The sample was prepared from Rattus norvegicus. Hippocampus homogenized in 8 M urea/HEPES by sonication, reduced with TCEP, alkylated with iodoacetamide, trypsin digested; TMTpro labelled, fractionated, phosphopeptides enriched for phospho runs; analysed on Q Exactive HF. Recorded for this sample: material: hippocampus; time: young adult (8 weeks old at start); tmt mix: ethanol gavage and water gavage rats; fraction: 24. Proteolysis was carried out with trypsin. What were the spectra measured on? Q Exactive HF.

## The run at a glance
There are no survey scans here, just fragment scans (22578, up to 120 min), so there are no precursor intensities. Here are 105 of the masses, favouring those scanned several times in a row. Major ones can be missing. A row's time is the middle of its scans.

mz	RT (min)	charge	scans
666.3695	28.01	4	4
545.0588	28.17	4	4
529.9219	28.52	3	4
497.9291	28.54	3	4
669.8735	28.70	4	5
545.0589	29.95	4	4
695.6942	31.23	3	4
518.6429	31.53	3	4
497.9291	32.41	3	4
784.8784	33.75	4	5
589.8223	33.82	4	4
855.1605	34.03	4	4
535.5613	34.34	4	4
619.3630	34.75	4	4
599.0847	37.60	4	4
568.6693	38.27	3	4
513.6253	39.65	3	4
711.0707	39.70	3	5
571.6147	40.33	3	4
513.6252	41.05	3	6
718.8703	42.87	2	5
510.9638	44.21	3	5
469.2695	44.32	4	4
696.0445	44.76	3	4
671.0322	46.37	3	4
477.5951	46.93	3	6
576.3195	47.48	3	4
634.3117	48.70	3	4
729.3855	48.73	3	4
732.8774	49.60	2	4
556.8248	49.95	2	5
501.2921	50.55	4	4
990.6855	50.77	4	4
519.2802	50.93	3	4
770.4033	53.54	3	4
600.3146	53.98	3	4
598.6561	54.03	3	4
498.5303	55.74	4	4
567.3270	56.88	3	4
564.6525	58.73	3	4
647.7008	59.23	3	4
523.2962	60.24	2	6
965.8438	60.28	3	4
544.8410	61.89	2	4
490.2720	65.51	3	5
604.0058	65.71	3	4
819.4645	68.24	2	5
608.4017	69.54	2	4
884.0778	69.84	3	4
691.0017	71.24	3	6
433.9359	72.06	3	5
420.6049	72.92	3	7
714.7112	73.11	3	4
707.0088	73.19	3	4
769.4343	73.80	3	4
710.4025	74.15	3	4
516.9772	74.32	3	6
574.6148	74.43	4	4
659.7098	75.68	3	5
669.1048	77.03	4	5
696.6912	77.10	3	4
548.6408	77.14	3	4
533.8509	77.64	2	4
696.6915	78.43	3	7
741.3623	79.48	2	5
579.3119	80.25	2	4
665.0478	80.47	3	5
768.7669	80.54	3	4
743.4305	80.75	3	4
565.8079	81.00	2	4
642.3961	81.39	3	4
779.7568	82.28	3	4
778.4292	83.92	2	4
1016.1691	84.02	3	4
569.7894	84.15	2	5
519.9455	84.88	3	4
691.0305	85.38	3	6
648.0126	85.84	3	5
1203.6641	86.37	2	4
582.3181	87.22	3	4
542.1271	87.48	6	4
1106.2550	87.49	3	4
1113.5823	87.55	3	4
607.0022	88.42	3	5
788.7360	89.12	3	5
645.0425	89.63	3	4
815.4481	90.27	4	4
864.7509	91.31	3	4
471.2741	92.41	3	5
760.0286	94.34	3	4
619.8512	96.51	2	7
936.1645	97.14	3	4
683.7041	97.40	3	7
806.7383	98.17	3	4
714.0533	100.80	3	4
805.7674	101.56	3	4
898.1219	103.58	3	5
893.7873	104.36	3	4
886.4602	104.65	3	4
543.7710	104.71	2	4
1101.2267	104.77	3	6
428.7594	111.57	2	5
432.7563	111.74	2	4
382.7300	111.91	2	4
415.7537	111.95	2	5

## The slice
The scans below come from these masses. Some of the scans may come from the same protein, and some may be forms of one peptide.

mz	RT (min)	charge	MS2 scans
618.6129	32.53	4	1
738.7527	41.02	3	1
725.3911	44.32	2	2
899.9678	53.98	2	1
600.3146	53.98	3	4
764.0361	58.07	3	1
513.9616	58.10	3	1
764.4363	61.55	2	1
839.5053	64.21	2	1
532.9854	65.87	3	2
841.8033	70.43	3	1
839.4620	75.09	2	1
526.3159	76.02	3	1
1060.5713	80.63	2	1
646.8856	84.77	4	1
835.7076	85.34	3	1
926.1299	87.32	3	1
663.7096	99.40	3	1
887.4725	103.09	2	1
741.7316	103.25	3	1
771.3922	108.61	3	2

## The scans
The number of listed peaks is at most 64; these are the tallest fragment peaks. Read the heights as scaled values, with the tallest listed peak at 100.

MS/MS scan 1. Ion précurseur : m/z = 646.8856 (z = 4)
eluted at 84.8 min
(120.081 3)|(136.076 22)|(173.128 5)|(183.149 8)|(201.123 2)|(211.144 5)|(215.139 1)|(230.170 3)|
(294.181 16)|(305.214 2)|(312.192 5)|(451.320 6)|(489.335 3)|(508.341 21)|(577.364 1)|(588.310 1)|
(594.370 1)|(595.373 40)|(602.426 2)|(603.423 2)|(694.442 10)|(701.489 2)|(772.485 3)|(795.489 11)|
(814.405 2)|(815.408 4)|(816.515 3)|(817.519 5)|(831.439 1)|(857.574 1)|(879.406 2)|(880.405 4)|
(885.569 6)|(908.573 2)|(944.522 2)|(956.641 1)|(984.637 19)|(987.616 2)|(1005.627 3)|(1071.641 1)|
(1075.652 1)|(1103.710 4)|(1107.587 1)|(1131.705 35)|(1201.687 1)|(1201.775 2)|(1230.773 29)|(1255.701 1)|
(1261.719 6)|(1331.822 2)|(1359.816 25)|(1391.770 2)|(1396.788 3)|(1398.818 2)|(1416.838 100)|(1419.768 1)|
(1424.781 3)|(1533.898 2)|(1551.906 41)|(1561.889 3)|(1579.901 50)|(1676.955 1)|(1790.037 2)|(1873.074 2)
First choice: unidentified

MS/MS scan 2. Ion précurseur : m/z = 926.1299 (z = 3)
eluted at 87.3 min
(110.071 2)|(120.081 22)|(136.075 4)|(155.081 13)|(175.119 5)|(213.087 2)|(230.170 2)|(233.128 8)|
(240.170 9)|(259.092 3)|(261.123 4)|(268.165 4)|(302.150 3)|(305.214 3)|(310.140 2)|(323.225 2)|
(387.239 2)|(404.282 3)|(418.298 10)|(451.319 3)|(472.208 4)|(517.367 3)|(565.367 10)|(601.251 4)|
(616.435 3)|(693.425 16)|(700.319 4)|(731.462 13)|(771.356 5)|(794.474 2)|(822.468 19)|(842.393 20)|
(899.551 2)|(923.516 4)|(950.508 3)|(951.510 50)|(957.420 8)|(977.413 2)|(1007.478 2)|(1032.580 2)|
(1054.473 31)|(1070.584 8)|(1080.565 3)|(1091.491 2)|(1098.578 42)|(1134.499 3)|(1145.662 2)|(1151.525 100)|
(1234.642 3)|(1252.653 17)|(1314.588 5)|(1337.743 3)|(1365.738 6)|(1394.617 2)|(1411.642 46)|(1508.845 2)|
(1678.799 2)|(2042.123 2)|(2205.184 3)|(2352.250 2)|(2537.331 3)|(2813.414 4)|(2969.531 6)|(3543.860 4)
First choice: (+304.21)-LFQEEFPGIPYPPDAAVEC(+57.02)HR (99%)
From: Hemopexin (Hpx, P20059)
Peak labels: 110.071 [H immonium], 120.081 [F immonium], 136.075 [Y immonium], 155.081 [int. PG], 175.119 [y1], 213.087 [int. PD], 233.128 [int. PY-CO], 259.092 [int. EE], 261.123 [int. PY], 268.165 [int. PGI], 302.150 [int. FPG], 305.214 [intact tag], 310.140 [int. PPD], 418.298 [b1], 472.208 [y3], 565.367 [b2], 601.251 [y4], 693.425 [b3], 700.319 [y5], 771.356 [y6], 794.474 [a4], 822.468 [b4], 842.393 [y7], 923.516 [a5], 951.510 [b5], 957.420 [y8], 1054.473 [y9], 1070.584 [a6], 1080.565 [b6-H2O], 1098.578 [b6], 1134.499 [y10-NH3], 1151.525 [y10], 1234.642 [b8-H2O], 1252.653 [b8], 1314.588 [y11], 1337.743 [a9], 1365.738 [b9], 1394.617 [y12-NH3], 1411.642 [y12], 1678.799 [y15]

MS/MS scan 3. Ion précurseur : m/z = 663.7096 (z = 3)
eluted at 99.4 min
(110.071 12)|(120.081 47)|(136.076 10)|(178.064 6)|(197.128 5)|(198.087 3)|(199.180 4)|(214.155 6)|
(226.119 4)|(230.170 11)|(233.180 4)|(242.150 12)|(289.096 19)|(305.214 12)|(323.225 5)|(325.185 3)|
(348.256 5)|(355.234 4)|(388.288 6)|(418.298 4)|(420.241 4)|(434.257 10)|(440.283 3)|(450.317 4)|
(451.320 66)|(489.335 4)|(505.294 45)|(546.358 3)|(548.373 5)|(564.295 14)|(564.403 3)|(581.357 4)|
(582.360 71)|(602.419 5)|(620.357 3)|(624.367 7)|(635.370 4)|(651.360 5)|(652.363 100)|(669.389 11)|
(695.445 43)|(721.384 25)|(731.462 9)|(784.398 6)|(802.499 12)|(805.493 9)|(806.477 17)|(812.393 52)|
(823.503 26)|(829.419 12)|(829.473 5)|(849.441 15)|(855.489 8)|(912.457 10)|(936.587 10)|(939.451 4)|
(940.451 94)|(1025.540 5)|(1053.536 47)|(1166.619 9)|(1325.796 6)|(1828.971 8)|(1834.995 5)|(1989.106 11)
First choice: (+304.21)-EAFC(+57.02)QLLQLMK(+304.21) (99%)
From: Phosphatidylinositol 3,4,5-trisphosphate 5-phosphatase 2 (Inppl1, Q9WVR3)
Peak labels: 120.081 [F immonium], 214.155 [int. QL-CO], 242.150 [int. QL], 289.096 [int. C(+57.02)Q], 305.214 [intact tag], 355.234 [int. QLL], 434.257 [b1], 451.320 [y1], 505.294 [b2], 582.360 [y2], 624.367 [a3], 652.363 [b3], 669.389 [y8 2+], 695.445 [y3], 784.398 [a4], 805.493 [y4-H2O], 806.477 [y4-NH3], 812.393 [b4], 823.503 [y4], 912.457 [a5], 936.587 [y5], 940.451 [b5], 1025.540 [a6], 1053.536 [b6], 1166.619 [b7], 1989.106 [precursor]

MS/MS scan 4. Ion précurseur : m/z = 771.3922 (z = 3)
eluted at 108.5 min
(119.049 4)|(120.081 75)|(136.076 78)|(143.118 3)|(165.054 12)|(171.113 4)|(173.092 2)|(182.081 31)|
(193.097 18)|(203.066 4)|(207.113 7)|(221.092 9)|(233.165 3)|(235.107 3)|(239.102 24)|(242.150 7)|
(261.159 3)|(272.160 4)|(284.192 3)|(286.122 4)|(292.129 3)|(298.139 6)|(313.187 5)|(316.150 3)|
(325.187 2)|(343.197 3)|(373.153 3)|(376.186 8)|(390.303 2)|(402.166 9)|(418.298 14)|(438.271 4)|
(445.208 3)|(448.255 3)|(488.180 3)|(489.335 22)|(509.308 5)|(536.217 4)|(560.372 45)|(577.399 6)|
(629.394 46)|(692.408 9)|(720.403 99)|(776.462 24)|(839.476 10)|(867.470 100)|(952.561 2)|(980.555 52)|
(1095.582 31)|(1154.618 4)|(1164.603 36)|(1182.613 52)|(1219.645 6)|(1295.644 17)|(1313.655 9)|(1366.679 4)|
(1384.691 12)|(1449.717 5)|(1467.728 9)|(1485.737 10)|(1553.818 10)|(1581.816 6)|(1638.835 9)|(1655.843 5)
First choice: (+304.21)-LAAC(+57.02)FLDSMATLGLAAYGY (99%)
From: Glycogen phosphorylase, brain form (Pygb, P53534) (or a close relative)
Peak labels: 120.081 [F immonium], 136.076 [Y immonium], 143.118 [int. LG-CO], 171.113 [int. LG], 173.092 [int. AT], 182.081 [y1], 203.066 [int. DS], 207.113 [int. AY-CO], 221.092 [y2-H2O], 233.165 [int. FL-CO], 235.107 [int. AY], 239.102 [y2], 242.150 [int. GLA], 261.159 [int. FL], 272.160 [int. TLG], 292.129 [int. AYG], 298.139 [int. LDS-H2O], 313.187 [int. GLAA], 316.150 [int. LDS], 343.197 [int. ATLG], 376.186 [int. FLD], 390.303 [a1], 402.166 [y3], 418.298 [b1], 489.335 [b2], 536.217 [int. C(+57.02)FLD], 560.372 [b3], 692.408 [a4], 720.403 [b4], 839.476 [a5], 867.470 [b5], 952.561 [a6], 980.555 [b6], 1095.582 [b7], 1154.618 [a8], 1164.603 [b8-H2O], 1182.613 [b8], 1295.644 [b9-H2O], 1313.655 [b9], 1366.679 [b10-H2O], 1384.691 [b10], 1467.728 [b11-H2O], 1485.737 [b11], 1655.843 [b13]

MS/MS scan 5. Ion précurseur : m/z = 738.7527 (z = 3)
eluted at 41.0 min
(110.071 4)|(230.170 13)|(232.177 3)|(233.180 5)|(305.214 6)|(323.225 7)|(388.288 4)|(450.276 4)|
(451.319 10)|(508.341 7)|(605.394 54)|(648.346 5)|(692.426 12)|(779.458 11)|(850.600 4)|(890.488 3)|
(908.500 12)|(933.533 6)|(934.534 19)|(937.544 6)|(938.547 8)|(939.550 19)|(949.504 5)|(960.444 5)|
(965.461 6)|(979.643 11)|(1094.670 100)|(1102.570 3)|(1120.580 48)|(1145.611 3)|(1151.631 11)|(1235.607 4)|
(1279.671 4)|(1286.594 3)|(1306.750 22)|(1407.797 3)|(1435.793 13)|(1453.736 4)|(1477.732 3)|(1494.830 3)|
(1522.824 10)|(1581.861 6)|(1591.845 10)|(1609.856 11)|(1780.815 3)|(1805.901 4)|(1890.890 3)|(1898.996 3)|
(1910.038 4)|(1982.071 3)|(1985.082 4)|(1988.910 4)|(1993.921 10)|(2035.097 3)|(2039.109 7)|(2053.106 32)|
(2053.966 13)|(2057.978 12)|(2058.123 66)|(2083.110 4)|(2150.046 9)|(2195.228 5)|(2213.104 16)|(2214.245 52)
First choice: (+304.21)-K(+304.21)LEDPDESSPGK(+304.21) (99%)
From: Raftlin family member 2 (Rftn2, A0A8I5XV77)
Peak labels: 305.214 [intact tag], 451.319 [y1], 508.341 [y2], 605.394 [y3], 692.426 [y4], 779.458 [y5], 850.600 [b2], 890.488 [y6-H2O], 908.500 [y6], 979.643 [b3], 1094.670 [b4], 1102.570 [y8-H2O], 1120.580 [y8], 1235.607 [y9], 1306.750 [b6], 1407.797 [a7], 1435.793 [b7], 1477.732 [y11], 1494.830 [a8], 1522.824 [b8], 1581.861 [a9], 1591.845 [b9-H2O], 1609.856 [b9], 2214.245 [precursor]

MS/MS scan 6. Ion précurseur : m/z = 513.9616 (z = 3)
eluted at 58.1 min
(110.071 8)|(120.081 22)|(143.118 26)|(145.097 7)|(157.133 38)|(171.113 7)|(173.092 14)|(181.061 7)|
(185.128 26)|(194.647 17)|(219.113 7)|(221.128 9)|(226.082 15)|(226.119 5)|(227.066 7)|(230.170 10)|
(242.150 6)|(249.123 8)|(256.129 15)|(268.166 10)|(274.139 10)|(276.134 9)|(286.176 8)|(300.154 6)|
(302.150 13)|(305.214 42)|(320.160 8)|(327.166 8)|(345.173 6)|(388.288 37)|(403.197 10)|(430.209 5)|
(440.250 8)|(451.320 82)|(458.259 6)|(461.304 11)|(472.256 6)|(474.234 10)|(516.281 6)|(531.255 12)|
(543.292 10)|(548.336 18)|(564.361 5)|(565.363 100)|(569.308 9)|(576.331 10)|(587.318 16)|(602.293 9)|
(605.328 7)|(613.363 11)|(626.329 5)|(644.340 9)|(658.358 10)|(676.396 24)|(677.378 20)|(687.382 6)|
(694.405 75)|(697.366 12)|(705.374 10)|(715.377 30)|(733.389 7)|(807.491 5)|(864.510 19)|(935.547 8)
First choice: LATATFAGIENK(+304.21) (99%)
From: Electrogenic aspartate/glutamate antiporter SLC25A12, mitochondrial (Slc25a12, F1LX07)
Peak labels: 120.081 [F immonium], 143.118 [int. GI-CO], 145.097 [int. AT-CO], 157.133 [a2], 171.113 [int. GI], 173.092 [int. AT], 185.128 [b2], 219.113 [int. FA], 221.128 [int. TF-CO], 242.150 [int. AGI], 249.123 [int. TF], 256.129 [int. TAT-H2O], 268.166 [b3-H2O], 274.139 [int. TAT], 276.134 [int. FAG], 286.176 [b3], 300.154 [int. GIE], 302.150 [int. ATF-H2O], 305.214 [intact tag], 320.160 [int. ATF], 440.250 [b5-H2O], 451.320 [y1], 458.259 [b5], 548.336 [y2-NH3], 565.363 [y2], 587.318 [b6-H2O], 605.328 [b6], 658.358 [b7-H2O], 676.396 [y3-H2O], 677.378 [y3-NH3], 694.405 [y3], 715.377 [b8-H2O], 733.389 [b8], 807.491 [y4], 864.510 [y5], 935.547 [y6]

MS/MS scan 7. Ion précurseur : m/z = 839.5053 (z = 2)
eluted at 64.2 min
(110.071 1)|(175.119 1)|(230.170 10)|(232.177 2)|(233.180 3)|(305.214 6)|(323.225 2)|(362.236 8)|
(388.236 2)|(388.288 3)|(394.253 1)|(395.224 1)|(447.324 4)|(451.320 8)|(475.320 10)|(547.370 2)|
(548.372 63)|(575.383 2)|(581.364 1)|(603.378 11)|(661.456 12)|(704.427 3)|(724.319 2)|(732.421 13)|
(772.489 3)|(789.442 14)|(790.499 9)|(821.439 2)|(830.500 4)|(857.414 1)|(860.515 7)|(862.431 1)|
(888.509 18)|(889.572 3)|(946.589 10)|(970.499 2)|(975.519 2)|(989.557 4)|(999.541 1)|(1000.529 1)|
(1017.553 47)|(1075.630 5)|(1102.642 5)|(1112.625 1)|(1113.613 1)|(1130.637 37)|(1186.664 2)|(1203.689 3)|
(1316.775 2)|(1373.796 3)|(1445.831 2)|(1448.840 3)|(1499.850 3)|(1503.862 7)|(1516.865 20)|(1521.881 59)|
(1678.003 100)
First choice: (+304.21)-GLQEGVELPK(+304.21) (99%)
From: NFKB inhibitor interacting Ras-like 1 (Nkiras1, A0A8I6APQ3)
Peak labels: 305.214 [intact tag], 362.236 [b1], 447.324 [a2], 451.320 [y1], 475.320 [b2], 548.372 [y2], 575.383 [a3], 603.378 [b3], 661.456 [y3], 704.427 [a4], 732.421 [b4], 772.489 [y4-H2O], 789.442 [b5], 790.499 [y4], 830.500 [precursor-H2O 2+], 860.515 [a6], 888.509 [b6], 889.572 [y5], 946.589 [y6], 989.557 [a7], 999.541 [b7-H2O], 1000.529 [b7-NH3], 1017.553 [b7], 1075.630 [y7], 1102.642 [a8], 1112.625 [b8-H2O], 1113.613 [b8-NH3], 1130.637 [b8], 1186.664 [y8-NH3], 1203.689 [y8], 1316.775 [y9], 1678.003 [precursor]

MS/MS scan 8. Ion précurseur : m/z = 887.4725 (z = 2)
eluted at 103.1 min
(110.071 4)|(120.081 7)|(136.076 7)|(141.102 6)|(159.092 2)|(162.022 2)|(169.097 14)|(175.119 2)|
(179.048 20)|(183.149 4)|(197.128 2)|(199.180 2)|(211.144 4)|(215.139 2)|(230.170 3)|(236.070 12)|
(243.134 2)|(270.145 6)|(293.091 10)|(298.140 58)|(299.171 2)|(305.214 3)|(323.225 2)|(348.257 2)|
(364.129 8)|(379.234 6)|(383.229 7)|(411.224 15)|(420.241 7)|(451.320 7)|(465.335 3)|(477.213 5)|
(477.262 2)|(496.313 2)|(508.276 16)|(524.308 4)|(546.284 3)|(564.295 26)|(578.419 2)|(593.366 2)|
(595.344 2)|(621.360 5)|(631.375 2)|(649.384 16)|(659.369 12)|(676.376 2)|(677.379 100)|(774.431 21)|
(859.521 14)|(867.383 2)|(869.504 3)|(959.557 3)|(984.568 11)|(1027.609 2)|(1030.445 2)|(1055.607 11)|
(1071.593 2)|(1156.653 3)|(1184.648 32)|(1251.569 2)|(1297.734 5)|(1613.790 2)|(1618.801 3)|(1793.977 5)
First choice: (+304.21)-DGSIPLPAEILAGGC(+57.02) (99%)
From: Electrogenic aspartate/glutamate antiporter SLC25A12, mitochondrial (Slc25a12, F1LX07)
Peak labels: 141.102 [int. PA-CO], 169.097 [int. PA], 179.048 [y1], 183.149 [int. IP-CO], 211.144 [int. IP], 215.139 [int. EI-CO], 236.070 [y2], 243.134 [int. EI], 293.091 [y3], 298.140 [int. PAE], 299.171 [int. LAGG], 305.214 [intact tag], 364.129 [y4], 379.234 [int. PLPA], 411.224 [int. LPAE], 420.241 [b1], 477.213 [y5], 477.262 [b2], 508.276 [int. PLPAE], 524.308 [int. PAEIL], 546.284 [b3-H2O], 564.295 [b3], 595.344 [int. PAEILA], 621.360 [int. PLPAEI], 649.384 [a4], 659.369 [b4-H2O], 677.379 [b4], 774.431 [b5], 869.504 [b6-H2O], 984.568 [b7], 1027.609 [a8], 1055.607 [b8], 1156.653 [a9], 1184.648 [b9], 1297.734 [b10]

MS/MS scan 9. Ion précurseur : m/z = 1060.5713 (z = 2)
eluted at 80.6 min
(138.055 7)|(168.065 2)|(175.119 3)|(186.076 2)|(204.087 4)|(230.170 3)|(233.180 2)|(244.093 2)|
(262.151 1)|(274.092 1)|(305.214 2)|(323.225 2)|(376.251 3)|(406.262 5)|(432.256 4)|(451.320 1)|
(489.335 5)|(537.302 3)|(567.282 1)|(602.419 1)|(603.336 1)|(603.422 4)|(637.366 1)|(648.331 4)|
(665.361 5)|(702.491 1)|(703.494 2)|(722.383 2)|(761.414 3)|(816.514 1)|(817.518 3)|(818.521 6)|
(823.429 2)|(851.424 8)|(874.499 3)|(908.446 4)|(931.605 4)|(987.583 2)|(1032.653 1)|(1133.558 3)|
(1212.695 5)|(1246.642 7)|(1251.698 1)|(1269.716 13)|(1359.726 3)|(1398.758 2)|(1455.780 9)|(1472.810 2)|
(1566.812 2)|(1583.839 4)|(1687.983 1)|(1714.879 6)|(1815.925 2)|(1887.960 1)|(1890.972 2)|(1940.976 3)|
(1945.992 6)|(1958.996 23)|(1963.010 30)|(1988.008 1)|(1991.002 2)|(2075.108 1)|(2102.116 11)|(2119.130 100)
First choice: (+304.21)-TMQGEGPQLLLSEAVSR (99%)
From: Large proline-rich protein BAG6 (Bag6, Q6MG49)
Peak labels: 175.119 [y1], 244.093 [int. GEG], 262.151 [y2], 305.214 [intact tag], 406.262 [b1], 432.256 [y4], 537.302 [b2], 637.366 [a3], 648.331 [y6], 665.361 [b3], 722.383 [b4], 761.414 [y7], 823.429 [a5], 851.424 [b5], 874.499 [y8], 908.446 [b6], 987.583 [y9], 1133.558 [b8], 1212.695 [y11], 1246.642 [b9], 1251.698 [y12-H2O], 1269.716 [y12], 1359.726 [b10], 1398.758 [y13], 1455.780 [y14], 1472.810 [b11], 1566.812 [y15-NH3], 1583.839 [y15], 1714.879 [y16]

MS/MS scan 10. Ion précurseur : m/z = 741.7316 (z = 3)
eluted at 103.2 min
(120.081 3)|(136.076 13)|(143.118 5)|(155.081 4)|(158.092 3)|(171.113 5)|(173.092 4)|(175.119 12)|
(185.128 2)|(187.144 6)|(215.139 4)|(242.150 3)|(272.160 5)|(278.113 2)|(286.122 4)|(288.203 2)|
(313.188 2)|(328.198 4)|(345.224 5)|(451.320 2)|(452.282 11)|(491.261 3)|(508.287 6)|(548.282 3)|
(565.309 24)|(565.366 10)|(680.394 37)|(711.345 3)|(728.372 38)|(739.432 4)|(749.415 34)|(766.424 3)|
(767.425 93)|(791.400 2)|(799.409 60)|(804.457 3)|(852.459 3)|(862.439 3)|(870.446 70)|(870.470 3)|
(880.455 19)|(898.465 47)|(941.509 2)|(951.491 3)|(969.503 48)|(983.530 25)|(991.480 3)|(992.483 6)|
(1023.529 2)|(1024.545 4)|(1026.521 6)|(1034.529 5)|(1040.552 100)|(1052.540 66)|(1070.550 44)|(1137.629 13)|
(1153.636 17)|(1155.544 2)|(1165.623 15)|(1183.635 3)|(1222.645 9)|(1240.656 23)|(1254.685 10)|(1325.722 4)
First choice: (+304.21)-FLDSMATLGLAAYGYGIR (99%)
From: Glycogen phosphorylase, brain form (Pygb, P53534) (or a close relative)
Peak labels: 120.081 [F immonium], 136.076 [Y immonium], 143.118 [int. LG-CO], 155.081 [int. AT-H2O], 158.092 [y1-NH3], 171.113 [int. LG], 173.092 [int. AT], 175.119 [y1], 185.128 [int. LA], 187.144 [int. TL-CO], 215.139 [int. TL], 242.150 [int. GLA], 272.160 [int. TLG], 278.113 [int. GYG], 288.203 [y2], 313.188 [int. GLAA], 328.198 [y3-NH3], 345.224 [y3], 452.282 [b1], 491.261 [y4-NH3], 508.287 [y4], 548.282 [y5-NH3], 565.309 [y5], 565.366 [b2], 680.394 [b3], 711.345 [y6-NH3], 728.372 [y6], 739.432 [a4], 749.415 [b4-H2O], 767.425 [b4], 799.409 [y7], 870.446 [y8], 870.470 [a5], 880.455 [b5-H2O], 898.465 [b5], 941.509 [a6], 951.491 [b6-H2O], 969.503 [b6], 983.530 [y9], 1023.529 [y10-NH3], 1040.552 [y10], 1052.540 [b7-H2O], 1070.550 [b7], 1153.636 [y11], 1165.623 [b8-H2O], 1183.635 [b8], 1222.645 [b9-H2O], 1240.656 [b9], 1254.685 [y12], 1325.722 [y13]

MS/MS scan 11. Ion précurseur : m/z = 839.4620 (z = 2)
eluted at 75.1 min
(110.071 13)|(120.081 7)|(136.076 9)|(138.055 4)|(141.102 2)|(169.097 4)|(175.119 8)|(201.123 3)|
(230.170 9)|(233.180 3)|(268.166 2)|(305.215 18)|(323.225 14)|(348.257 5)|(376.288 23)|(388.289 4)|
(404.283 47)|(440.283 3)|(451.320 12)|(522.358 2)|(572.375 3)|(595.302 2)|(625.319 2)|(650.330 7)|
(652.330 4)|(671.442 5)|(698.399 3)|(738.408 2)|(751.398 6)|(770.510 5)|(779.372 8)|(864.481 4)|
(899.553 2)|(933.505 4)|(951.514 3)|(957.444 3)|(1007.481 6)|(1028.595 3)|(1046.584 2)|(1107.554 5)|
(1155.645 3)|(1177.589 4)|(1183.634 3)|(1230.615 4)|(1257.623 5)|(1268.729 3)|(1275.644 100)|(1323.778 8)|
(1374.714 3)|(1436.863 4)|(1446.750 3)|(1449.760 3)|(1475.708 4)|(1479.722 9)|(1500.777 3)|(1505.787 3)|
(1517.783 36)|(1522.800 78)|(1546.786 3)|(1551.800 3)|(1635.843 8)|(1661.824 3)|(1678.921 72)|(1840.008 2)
First choice: (+304.21)-VPAVVEELC(+57.02)TTR (99%)
From: Atypical kinase COQ8B, mitochondrial (Coq8b, Q6AY19)
Peak labels: 175.119 [y1], 305.215 [intact tag], 376.288 [a1], 404.283 [b1], 572.375 [b3], 650.330 [y5], 671.442 [b4], 770.510 [b5], 779.372 [y6], 899.553 [b6], 1007.481 [y8], 1028.595 [b7], 1177.589 [y10], 1257.623 [y11-NH3]

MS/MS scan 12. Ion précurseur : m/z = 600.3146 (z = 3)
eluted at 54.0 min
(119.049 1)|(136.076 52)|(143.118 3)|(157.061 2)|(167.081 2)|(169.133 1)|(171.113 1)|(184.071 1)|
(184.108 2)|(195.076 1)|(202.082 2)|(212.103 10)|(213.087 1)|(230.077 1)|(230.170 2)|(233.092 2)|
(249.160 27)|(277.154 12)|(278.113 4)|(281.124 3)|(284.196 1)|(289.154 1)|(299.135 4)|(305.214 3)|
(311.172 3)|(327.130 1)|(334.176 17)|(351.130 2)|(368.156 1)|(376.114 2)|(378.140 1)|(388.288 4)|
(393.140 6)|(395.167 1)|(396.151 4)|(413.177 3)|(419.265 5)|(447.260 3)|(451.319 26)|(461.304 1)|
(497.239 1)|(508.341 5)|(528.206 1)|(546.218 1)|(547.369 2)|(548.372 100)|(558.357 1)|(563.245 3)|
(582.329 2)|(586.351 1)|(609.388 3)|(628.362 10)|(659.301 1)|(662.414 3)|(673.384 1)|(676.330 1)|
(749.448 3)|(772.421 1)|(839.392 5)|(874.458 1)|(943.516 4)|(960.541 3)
First choice: YLGLYNDPNSNPK(+304.21) (99%)
From: Electrogenic aspartate/glutamate antiporter SLC25A12, mitochondrial (Slc25a12, F1LX07)
Peak labels: 136.076 [Y immonium], 143.118 [int. LG-CO], 171.113 [int. LG], 184.071 [int. NS-H2O], 184.108 [int. PN-CO], 202.082 [int. NS], 212.103 [int. PN], 213.087 [int. DP], 230.077 [int. ND], 249.160 [a2], 277.154 [b2], 278.113 [int. YN], 281.124 [int. PNS-H2O], 284.196 [int. LGL], 299.135 [int. PNS], 305.214 [intact tag], 327.130 [int. NDP], 334.176 [b3], 393.140 [int. YND], 413.177 [int. PNSN], 419.265 [a4], 447.260 [b4], 451.319 [y1], 548.372 [y2], 662.414 [y3], 749.448 [y4], 839.392 [b7], 943.516 [y6-NH3], 960.541 [y6]

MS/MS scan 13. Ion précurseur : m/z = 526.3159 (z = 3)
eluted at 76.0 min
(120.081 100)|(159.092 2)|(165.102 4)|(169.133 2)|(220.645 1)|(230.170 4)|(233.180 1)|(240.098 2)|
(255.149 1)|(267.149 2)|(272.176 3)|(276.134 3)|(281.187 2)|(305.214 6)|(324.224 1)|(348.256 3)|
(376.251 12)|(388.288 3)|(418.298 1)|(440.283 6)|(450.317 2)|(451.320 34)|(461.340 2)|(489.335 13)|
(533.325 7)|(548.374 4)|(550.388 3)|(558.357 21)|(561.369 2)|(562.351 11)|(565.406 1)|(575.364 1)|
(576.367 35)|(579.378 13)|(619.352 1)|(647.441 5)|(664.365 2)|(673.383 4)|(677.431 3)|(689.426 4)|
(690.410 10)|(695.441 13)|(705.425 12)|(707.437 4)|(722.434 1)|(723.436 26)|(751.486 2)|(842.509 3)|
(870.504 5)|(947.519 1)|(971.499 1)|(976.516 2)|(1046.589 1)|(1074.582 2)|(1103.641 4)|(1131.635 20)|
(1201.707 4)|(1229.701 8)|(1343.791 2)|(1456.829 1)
First choice: (+304.21)-ALSFFQQK(+304.21) (99%)
From: Semaphorin-4A (Sema4a, A6J676)
Peak labels: 120.081 [F immonium], 276.134 [int. FQ], 305.214 [intact tag], 348.256 [a1], 376.251 [b1], 451.320 [y1], 461.340 [a2], 489.335 [b2], 548.374 [a3], 558.357 [b3-H2O], 561.369 [y2-H2O], 562.351 [y2-NH3], 576.367 [b3], 579.378 [y2], 689.426 [y3-H2O], 690.410 [y3-NH3], 695.441 [a4], 705.425 [b4-H2O], 707.437 [y3], 723.436 [b4], 842.509 [a5], 870.504 [b5]

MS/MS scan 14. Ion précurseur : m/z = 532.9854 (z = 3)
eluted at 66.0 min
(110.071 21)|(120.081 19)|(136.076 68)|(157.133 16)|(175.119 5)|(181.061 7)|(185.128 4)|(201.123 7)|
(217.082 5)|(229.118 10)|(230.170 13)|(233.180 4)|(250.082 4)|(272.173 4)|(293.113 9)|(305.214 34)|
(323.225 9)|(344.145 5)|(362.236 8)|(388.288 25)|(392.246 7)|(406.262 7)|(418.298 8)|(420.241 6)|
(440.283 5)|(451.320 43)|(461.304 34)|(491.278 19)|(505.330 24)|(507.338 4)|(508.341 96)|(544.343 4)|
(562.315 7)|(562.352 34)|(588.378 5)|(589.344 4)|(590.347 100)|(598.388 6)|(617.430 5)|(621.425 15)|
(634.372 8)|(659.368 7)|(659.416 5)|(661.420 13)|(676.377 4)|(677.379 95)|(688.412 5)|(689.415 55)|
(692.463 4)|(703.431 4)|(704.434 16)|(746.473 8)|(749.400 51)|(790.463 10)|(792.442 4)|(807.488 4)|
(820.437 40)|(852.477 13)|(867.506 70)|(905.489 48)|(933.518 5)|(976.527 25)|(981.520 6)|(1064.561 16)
First choice: (+304.21)-GVTDLDAIGK(+304.21) (99%)
From: Carboxyl-terminal PDZ ligand of neuronal nitric oxide synthase protein (Nos1ap, O54960)
Peak labels: 305.214 [intact tag], 344.145 [int. DLD], 362.236 [b1], 451.320 [y1], 461.304 [b2], 508.341 [y2], 544.343 [b3-H2O], 562.352 [b3], 621.425 [y3], 659.368 [b4-H2O], 677.379 [b4], 692.463 [y4], 790.463 [b5], 807.488 [y5], 905.489 [b6], 976.527 [b7]

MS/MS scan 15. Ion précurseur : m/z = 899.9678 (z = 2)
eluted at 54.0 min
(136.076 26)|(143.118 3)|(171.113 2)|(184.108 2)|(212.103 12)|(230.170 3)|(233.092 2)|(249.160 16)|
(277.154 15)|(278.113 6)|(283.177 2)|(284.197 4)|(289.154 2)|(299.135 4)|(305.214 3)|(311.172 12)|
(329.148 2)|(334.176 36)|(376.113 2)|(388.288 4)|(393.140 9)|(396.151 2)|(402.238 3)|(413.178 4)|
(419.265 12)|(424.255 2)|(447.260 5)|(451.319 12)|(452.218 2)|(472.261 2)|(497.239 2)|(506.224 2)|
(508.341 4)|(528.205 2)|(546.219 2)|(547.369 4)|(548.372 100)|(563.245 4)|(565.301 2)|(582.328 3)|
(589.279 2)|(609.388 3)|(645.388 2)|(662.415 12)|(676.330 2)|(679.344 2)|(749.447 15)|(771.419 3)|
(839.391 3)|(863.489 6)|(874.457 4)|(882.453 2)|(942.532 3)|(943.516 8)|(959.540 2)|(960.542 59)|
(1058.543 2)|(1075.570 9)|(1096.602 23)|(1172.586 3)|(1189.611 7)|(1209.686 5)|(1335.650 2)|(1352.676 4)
Same neutral mass as scan 12, at another charge and at about the same time. Recurring here: that scan's b3, b4, b7, y1, y2, y3, y4 and y6.
First choice: YLGLYNDPNSNPK(+304.21) (99%)
From: Electrogenic aspartate/glutamate antiporter SLC25A12, mitochondrial (Slc25a12, F1LX07)
Peak labels: 136.076 [Y immonium], 143.118 [int. LG-CO], 171.113 [int. LG], 184.108 [int. PN-CO], 212.103 [int. PN], 249.160 [a2], 277.154 [b2], 278.113 [int. YN], 284.197 [int. LGL], 299.135 [int. PNS], 305.214 [intact tag], 334.176 [b3], 393.140 [int. YND], 413.178 [int. PNSN], 419.265 [a4], 447.260 [b4], 451.319 [y1], 472.261 [y6-NH3 2+], 506.224 [int. LYND], 548.372 [y2], 645.388 [y3-NH3], 662.415 [y3], 749.447 [y4], 839.391 [b7], 863.489 [y5], 942.532 [y6-H2O], 943.516 [y6-NH3], 960.542 [y6], 1058.543 [y7-NH3], 1075.570 [y7], 1172.586 [y8-NH3], 1189.611 [y8], 1335.650 [y9-NH3], 1352.676 [y9]

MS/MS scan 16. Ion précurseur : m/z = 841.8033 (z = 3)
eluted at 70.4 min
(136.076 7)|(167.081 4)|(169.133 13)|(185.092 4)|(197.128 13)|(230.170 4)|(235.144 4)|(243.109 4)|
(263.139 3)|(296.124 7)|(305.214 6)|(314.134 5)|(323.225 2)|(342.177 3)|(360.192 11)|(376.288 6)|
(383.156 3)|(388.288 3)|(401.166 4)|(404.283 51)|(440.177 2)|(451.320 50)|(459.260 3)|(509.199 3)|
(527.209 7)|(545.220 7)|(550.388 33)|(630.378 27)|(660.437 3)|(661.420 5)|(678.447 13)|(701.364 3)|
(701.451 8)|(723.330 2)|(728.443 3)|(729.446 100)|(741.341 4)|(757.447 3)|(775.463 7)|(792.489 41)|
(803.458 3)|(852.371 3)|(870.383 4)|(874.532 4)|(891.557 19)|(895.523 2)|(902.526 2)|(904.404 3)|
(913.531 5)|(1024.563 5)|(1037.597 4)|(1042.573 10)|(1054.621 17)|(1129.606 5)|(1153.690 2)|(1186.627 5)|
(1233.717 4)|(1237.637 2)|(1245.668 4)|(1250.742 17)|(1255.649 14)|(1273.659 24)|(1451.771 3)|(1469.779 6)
First choice: (+304.21)-VPEVPSESGSPVYVNQVK(+304.21) (99%)
From: 5-hydroxytryptamine receptor 1B (Htr1b, P28564)
Peak labels: 136.076 [Y immonium], 167.081 [int. PS-H2O], 169.133 [int. VP-CO], 185.092 [int. PS], 197.128 [int. VP], 235.144 [int. VY-CO], 243.109 [int. NQ], 263.139 [int. VY], 296.124 [int. PSE-H2O], 305.214 [intact tag], 314.134 [int. PSE], 342.177 [int. VNQ], 360.192 [int. PVY], 376.288 [a1], 401.166 [int. PSES], 404.283 [b1], 451.320 [y1], 459.260 [int. PVYV], 545.220 [int. PSESGS], 550.388 [y2], 630.378 [b3], 660.437 [y3-H2O], 661.420 [y3-NH3], 678.447 [y3], 701.364 [int. PVYVNQ], 701.451 [a4], 729.446 [b4], 775.463 [y4-NH3], 792.489 [y4], 874.532 [y5-NH3], 891.557 [y5], 895.523 [b6-H2O], 913.531 [b6], 1024.563 [b7-H2O], 1037.597 [y6-NH3], 1042.573 [b7], 1054.621 [y6], 1129.606 [b8], 1153.690 [y7], 1186.627 [b9], 1233.717 [y8-NH3], 1245.668 [a10], 1250.742 [y8], 1255.649 [b10-H2O], 1273.659 [b10], 1451.771 [b12-H2O], 1469.779 [b12]

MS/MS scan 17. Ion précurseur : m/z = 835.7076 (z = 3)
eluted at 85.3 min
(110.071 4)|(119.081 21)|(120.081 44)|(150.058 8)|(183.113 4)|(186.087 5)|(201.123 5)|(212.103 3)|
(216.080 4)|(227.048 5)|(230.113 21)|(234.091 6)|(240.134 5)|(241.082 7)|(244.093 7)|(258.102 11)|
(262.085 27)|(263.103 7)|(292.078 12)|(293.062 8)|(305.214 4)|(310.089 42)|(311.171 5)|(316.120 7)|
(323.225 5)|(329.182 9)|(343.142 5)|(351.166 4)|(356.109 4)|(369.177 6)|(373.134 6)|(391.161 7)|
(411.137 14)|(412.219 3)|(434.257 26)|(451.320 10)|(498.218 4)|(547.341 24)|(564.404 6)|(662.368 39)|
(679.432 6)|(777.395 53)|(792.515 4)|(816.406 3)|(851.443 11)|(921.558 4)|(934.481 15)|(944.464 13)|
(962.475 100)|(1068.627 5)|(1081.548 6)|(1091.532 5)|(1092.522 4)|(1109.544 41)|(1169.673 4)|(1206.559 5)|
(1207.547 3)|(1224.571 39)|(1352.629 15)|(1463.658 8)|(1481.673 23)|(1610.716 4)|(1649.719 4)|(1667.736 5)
First choice: (+304.21)-ELDDGQFDQEEGVTQVTC(+57.02)M (99%)
From: Raftlin family member 2 (Rftn2, A0A8I5XV77)
Peak labels: 120.081 [F immonium], 150.058 [y1], 183.113 [int. VT-H2O], 186.087 [int. GQ], 201.123 [int. VT], 212.103 [int. TQ-H2O], 230.113 [int. TQ], 234.091 [int. TC(+57.02)-CO], 244.093 [int. DQ], 262.085 [int. TC(+57.02)], 263.103 [int. FD], 292.078 [y2-H2O], 305.214 [intact tag], 310.089 [y2], 311.171 [int. VTQ-H2O], 329.182 [int. VTQ], 373.134 [int. DQE], 391.161 [int. QFD], 411.137 [y3], 434.257 [b1], 547.341 [b2], 662.368 [b3], 777.395 [b4], 816.406 [b5-H2O], 934.481 [a6], 944.464 [b6-H2O], 962.475 [b6], 1081.548 [a7], 1091.532 [b7-H2O], 1092.522 [b7-NH3], 1109.544 [b7], 1206.559 [b8-H2O], 1207.547 [b8-NH3], 1224.571 [b8], 1352.629 [b9], 1463.658 [b10-H2O], 1481.673 [b10], 1610.716 [b11], 1649.719 [b12-H2O], 1667.736 [b12]

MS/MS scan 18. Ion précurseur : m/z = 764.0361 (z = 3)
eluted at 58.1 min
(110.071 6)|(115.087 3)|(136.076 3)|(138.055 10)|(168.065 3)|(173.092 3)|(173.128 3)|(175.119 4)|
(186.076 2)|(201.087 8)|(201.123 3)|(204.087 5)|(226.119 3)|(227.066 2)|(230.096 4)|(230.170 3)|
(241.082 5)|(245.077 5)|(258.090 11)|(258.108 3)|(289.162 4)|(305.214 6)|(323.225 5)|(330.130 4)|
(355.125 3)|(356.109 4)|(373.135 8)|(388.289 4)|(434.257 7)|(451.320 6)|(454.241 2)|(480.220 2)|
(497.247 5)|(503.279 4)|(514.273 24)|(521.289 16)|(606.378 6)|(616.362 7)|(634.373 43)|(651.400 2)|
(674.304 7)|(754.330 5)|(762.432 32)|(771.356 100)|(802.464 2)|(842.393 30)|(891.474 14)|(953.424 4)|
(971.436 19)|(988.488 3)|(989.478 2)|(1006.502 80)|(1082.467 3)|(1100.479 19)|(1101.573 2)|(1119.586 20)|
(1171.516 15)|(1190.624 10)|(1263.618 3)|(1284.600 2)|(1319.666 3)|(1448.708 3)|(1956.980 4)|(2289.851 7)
First choice: (+304.21)-ESIQEDLAEEAPC(+57.02)PQGGR (99%)
From: Phosphatidylinositol 3,4,5-trisphosphate 5-phosphatase 2 (Inppl1, Q9WVR3)
Peak labels: 173.092 [int. AE-CO], 173.128 [int. SI-CO], 175.119 [y1], 201.087 [int. AE], 201.123 [int. SI], 226.119 [int. PQ], 227.066 [int. ED-H2O], 230.096 [int. PC(+57.02)-CO], 245.077 [int. ED], 258.090 [int. PC(+57.02)], 258.108 [int. QE], 289.162 [y3], 305.214 [intact tag], 330.130 [int. AEE], 355.125 [int. QED-H2O], 373.135 [int. QED], 434.257 [b1], 497.247 [y5-NH3], 503.279 [b2-H2O], 514.273 [y5], 521.289 [b2], 606.378 [a3], 616.362 [b3-H2O], 634.373 [b3], 674.304 [y6], 754.330 [y7-NH3], 762.432 [b4], 771.356 [y7], 842.393 [y8], 891.474 [b5], 953.424 [y9-H2O], 971.436 [y9], 988.488 [b6-H2O], 989.478 [b6-NH3], 1006.502 [b6], 1082.467 [y10-H2O], 1100.479 [y10], 1101.573 [b7-H2O], 1119.586 [b7], 1171.516 [y11], 1190.624 [b8], 1284.600 [y12], 1319.666 [b9], 1448.708 [b10]

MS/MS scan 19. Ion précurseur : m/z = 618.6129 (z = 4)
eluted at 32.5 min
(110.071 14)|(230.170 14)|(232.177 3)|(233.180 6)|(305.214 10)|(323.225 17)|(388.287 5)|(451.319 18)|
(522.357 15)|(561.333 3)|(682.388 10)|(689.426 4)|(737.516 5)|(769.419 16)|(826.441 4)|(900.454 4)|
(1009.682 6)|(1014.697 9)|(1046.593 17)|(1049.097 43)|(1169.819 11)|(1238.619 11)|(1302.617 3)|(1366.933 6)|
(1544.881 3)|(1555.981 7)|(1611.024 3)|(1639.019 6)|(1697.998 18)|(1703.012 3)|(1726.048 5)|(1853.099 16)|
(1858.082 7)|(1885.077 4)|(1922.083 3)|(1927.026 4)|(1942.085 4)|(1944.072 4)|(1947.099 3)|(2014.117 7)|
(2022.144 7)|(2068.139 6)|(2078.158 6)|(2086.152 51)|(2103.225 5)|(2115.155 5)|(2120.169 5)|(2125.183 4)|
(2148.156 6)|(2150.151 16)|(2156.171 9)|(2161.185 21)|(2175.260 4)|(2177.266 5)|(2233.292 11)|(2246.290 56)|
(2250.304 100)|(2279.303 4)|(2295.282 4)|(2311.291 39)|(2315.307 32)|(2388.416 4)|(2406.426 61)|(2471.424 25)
First choice: (+304.21)-K(+304.21)K(+304.21)PGM(+15.99)TMSC(+57.02)AK(+304.21) (50%); else (+304.21)-K(+304.21)K(+304.21)PGMTM(+15.99)SC(+57.02)AK(+304.21) (40%)
From: Tyrosine-protein phosphatase non-receptor type (Ptpn4, G3V6B9)
Peak labels (best match): 305.214 [intact tag], 451.319 [y1], 522.357 [y2], 682.388 [y3], 737.516 [b1], 769.419 [y4], 900.454 [y5], 1169.819 [b2], 1238.619 [y9-CH4SO], 1302.617 [y9], 1639.019 [b7-CH4SO], 1703.012 [b7], 1726.048 [b8-CH4SO], 2471.424 [precursor]

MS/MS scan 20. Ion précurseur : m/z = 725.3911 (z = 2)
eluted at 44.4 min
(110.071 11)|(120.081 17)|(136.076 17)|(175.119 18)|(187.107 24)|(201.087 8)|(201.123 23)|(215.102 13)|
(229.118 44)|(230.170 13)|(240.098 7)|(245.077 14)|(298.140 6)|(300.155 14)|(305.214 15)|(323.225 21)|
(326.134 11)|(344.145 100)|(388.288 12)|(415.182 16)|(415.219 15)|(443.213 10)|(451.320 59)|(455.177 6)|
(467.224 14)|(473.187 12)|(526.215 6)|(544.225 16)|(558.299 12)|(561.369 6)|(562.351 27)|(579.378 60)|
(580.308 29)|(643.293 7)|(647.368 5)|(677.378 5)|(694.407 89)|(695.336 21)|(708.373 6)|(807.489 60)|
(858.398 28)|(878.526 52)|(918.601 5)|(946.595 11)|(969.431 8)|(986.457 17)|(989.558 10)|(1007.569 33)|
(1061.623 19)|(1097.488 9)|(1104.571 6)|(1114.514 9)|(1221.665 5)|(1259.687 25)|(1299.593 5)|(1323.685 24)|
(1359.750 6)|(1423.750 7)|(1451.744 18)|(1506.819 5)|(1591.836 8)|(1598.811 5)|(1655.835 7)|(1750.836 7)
First choice: VEDVEALDQK(+304.21) (99%)
From: Glycogen phosphorylase, brain form (Pygb, P53534)
Peak labels: 187.107 [int. DV-CO], 201.087 [int. EA], 201.123 [a2], 215.102 [int. DV], 229.118 [b2], 245.077 [int. ED], 300.155 [int. VEA], 305.214 [intact tag], 326.134 [b3-H2O], 344.145 [b3], 415.182 [int. DVEA], 415.219 [a4], 443.213 [b4], 451.320 [y1], 473.187 [int. EDVE], 561.369 [y2-H2O], 562.351 [y2-NH3], 579.378 [y2], 643.293 [b6], 677.378 [y3-NH3], 694.407 [y3], 807.489 [y4], 878.526 [y5], 989.558 [y6-H2O], 1007.569 [y6], 1221.665 [y8]

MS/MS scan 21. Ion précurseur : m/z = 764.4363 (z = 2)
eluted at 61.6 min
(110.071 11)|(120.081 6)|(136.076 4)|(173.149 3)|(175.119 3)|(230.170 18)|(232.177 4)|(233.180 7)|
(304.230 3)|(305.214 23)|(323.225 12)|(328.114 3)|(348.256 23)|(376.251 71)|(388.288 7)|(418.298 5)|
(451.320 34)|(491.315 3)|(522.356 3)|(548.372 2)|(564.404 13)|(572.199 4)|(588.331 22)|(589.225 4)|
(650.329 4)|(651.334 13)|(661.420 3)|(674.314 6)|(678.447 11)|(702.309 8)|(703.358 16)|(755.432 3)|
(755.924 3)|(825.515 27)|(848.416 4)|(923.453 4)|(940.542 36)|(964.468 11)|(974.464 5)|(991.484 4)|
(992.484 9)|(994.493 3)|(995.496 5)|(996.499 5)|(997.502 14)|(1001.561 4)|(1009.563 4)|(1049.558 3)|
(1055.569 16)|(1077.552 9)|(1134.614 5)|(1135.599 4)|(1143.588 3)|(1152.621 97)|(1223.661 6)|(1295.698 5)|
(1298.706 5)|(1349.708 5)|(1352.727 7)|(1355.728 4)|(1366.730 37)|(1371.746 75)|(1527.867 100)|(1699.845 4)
First choice: (+304.21)-APN(+0.98)DFNLK(+304.21) (99%)
From: a variant or close relative of Glycogen phosphorylase, brain form (Pygb, P53534)
Peak labels: 120.081 [F immonium], 305.214 [intact tag], 328.114 [int. PN(+0.98)D], 348.256 [a1], 376.251 [b1], 451.320 [y1], 564.404 [y2], 588.331 [b3], 589.225 [int. PN(+0.98)DFN], 661.420 [y3-NH3], 678.447 [y3], 702.309 [int. PN(+0.98)DFNL], 703.358 [b4], 755.432 [precursor-H2O 2+], 755.924 [precursor-NH3 2+], 825.515 [y4], 940.542 [y5], 964.468 [b6], 1049.558 [a7], 1055.569 [y6], 1077.552 [b7], 1134.614 [y7-H2O], 1135.599 [y7-NH3], 1152.621 [y7], 1527.867 [precursor]

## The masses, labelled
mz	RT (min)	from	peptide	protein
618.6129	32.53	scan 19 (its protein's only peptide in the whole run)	(+304.21)-K(+304.21)K(+304.21)PGM(+15.99)TMSC(+57.02)AK(+304.21) (site uncertain)	Ptpn4 (rests on one peptide)
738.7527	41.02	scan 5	(+304.21)-K(+304.21)LEDPDESSPGK(+304.21)	Rftn2
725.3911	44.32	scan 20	VEDVEALDQK(+304.21)	Pygb
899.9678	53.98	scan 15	YLGLYNDPNSNPK(+304.21)	Slc25a12
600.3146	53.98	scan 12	YLGLYNDPNSNPK(+304.21)	Slc25a12
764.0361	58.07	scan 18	(+304.21)-ESIQEDLAEEAPC(+57.02)PQGGR	Inppl1
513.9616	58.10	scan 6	LATATFAGIENK(+304.21)	Slc25a12
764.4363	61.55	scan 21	(+304.21)-APN(+0.98)DFNLK(+304.21)	a variant or close relative of Pygb
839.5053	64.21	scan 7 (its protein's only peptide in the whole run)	(+304.21)-GLQEGVELPK(+304.21)	Nkiras1 (rests on one peptide)
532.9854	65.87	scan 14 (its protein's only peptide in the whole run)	(+304.21)-GVTDLDAIGK(+304.21)	Nos1ap (rests on one peptide)
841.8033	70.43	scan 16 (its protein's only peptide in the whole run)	(+304.21)-VPEVPSESGSPVYVNQVK(+304.21)	Htr1b (rests on one peptide)
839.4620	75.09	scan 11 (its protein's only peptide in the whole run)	(+304.21)-VPAVVEELC(+57.02)TTR	Coq8b (rests on one peptide)
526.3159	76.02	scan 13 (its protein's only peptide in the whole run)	(+304.21)-ALSFFQQK(+304.21)	Sema4a (rests on one peptide)
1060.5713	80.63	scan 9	(+304.21)-TMQGEGPQLLLSEAVSR	Bag6
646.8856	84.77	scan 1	unassigned	-
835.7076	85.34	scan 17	(+304.21)-ELDDGQFDQEEGVTQVTC(+57.02)M	Rftn2
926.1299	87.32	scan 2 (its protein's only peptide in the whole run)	(+304.21)-LFQEEFPGIPYPPDAAVEC(+57.02)HR	Hpx (rests on one peptide)
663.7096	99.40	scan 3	(+304.21)-EAFC(+57.02)QLLQLMK(+304.21)	Inppl1
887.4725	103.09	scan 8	(+304.21)-DGSIPLPAEILAGGC(+57.02)	Slc25a12
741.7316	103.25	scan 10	(+304.21)-FLDSMATLGLAAYGYGIR	Pygb (or a close relative)
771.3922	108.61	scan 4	(+304.21)-LAAC(+57.02)FLDSMATLGLAAYGY	Pygb (or a close relative)

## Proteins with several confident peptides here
- Scans 3 and 18: 2 peptides of Phosphatidylinositol 3,4,5-trisphosphate 5-phosphatase 2 (Inppl1, Q9WVR3). These scans cover residues 403-413 and 1174-1191 of its 1257 residues.
- Scans 4, 10, 20 and 21: 4 peptides of Glycogen phosphorylase, brain form (Pygb, P53534) or of its close relatives.
- Scans 5 and 17: 2 peptides of Raftlin family member 2 (Rftn2, A0A8I5XV77). These scans cover residues 7-18 and 478-496 of its 496 residues.
- Scans 6, 8, 12 and 15: 3 peptides of Electrogenic aspartate/glutamate antiporter SLC25A12, mitochondrial (Slc25a12, F1LX07). These scans cover residues 43-55, 420-434 and 640-651 of its 676 residues.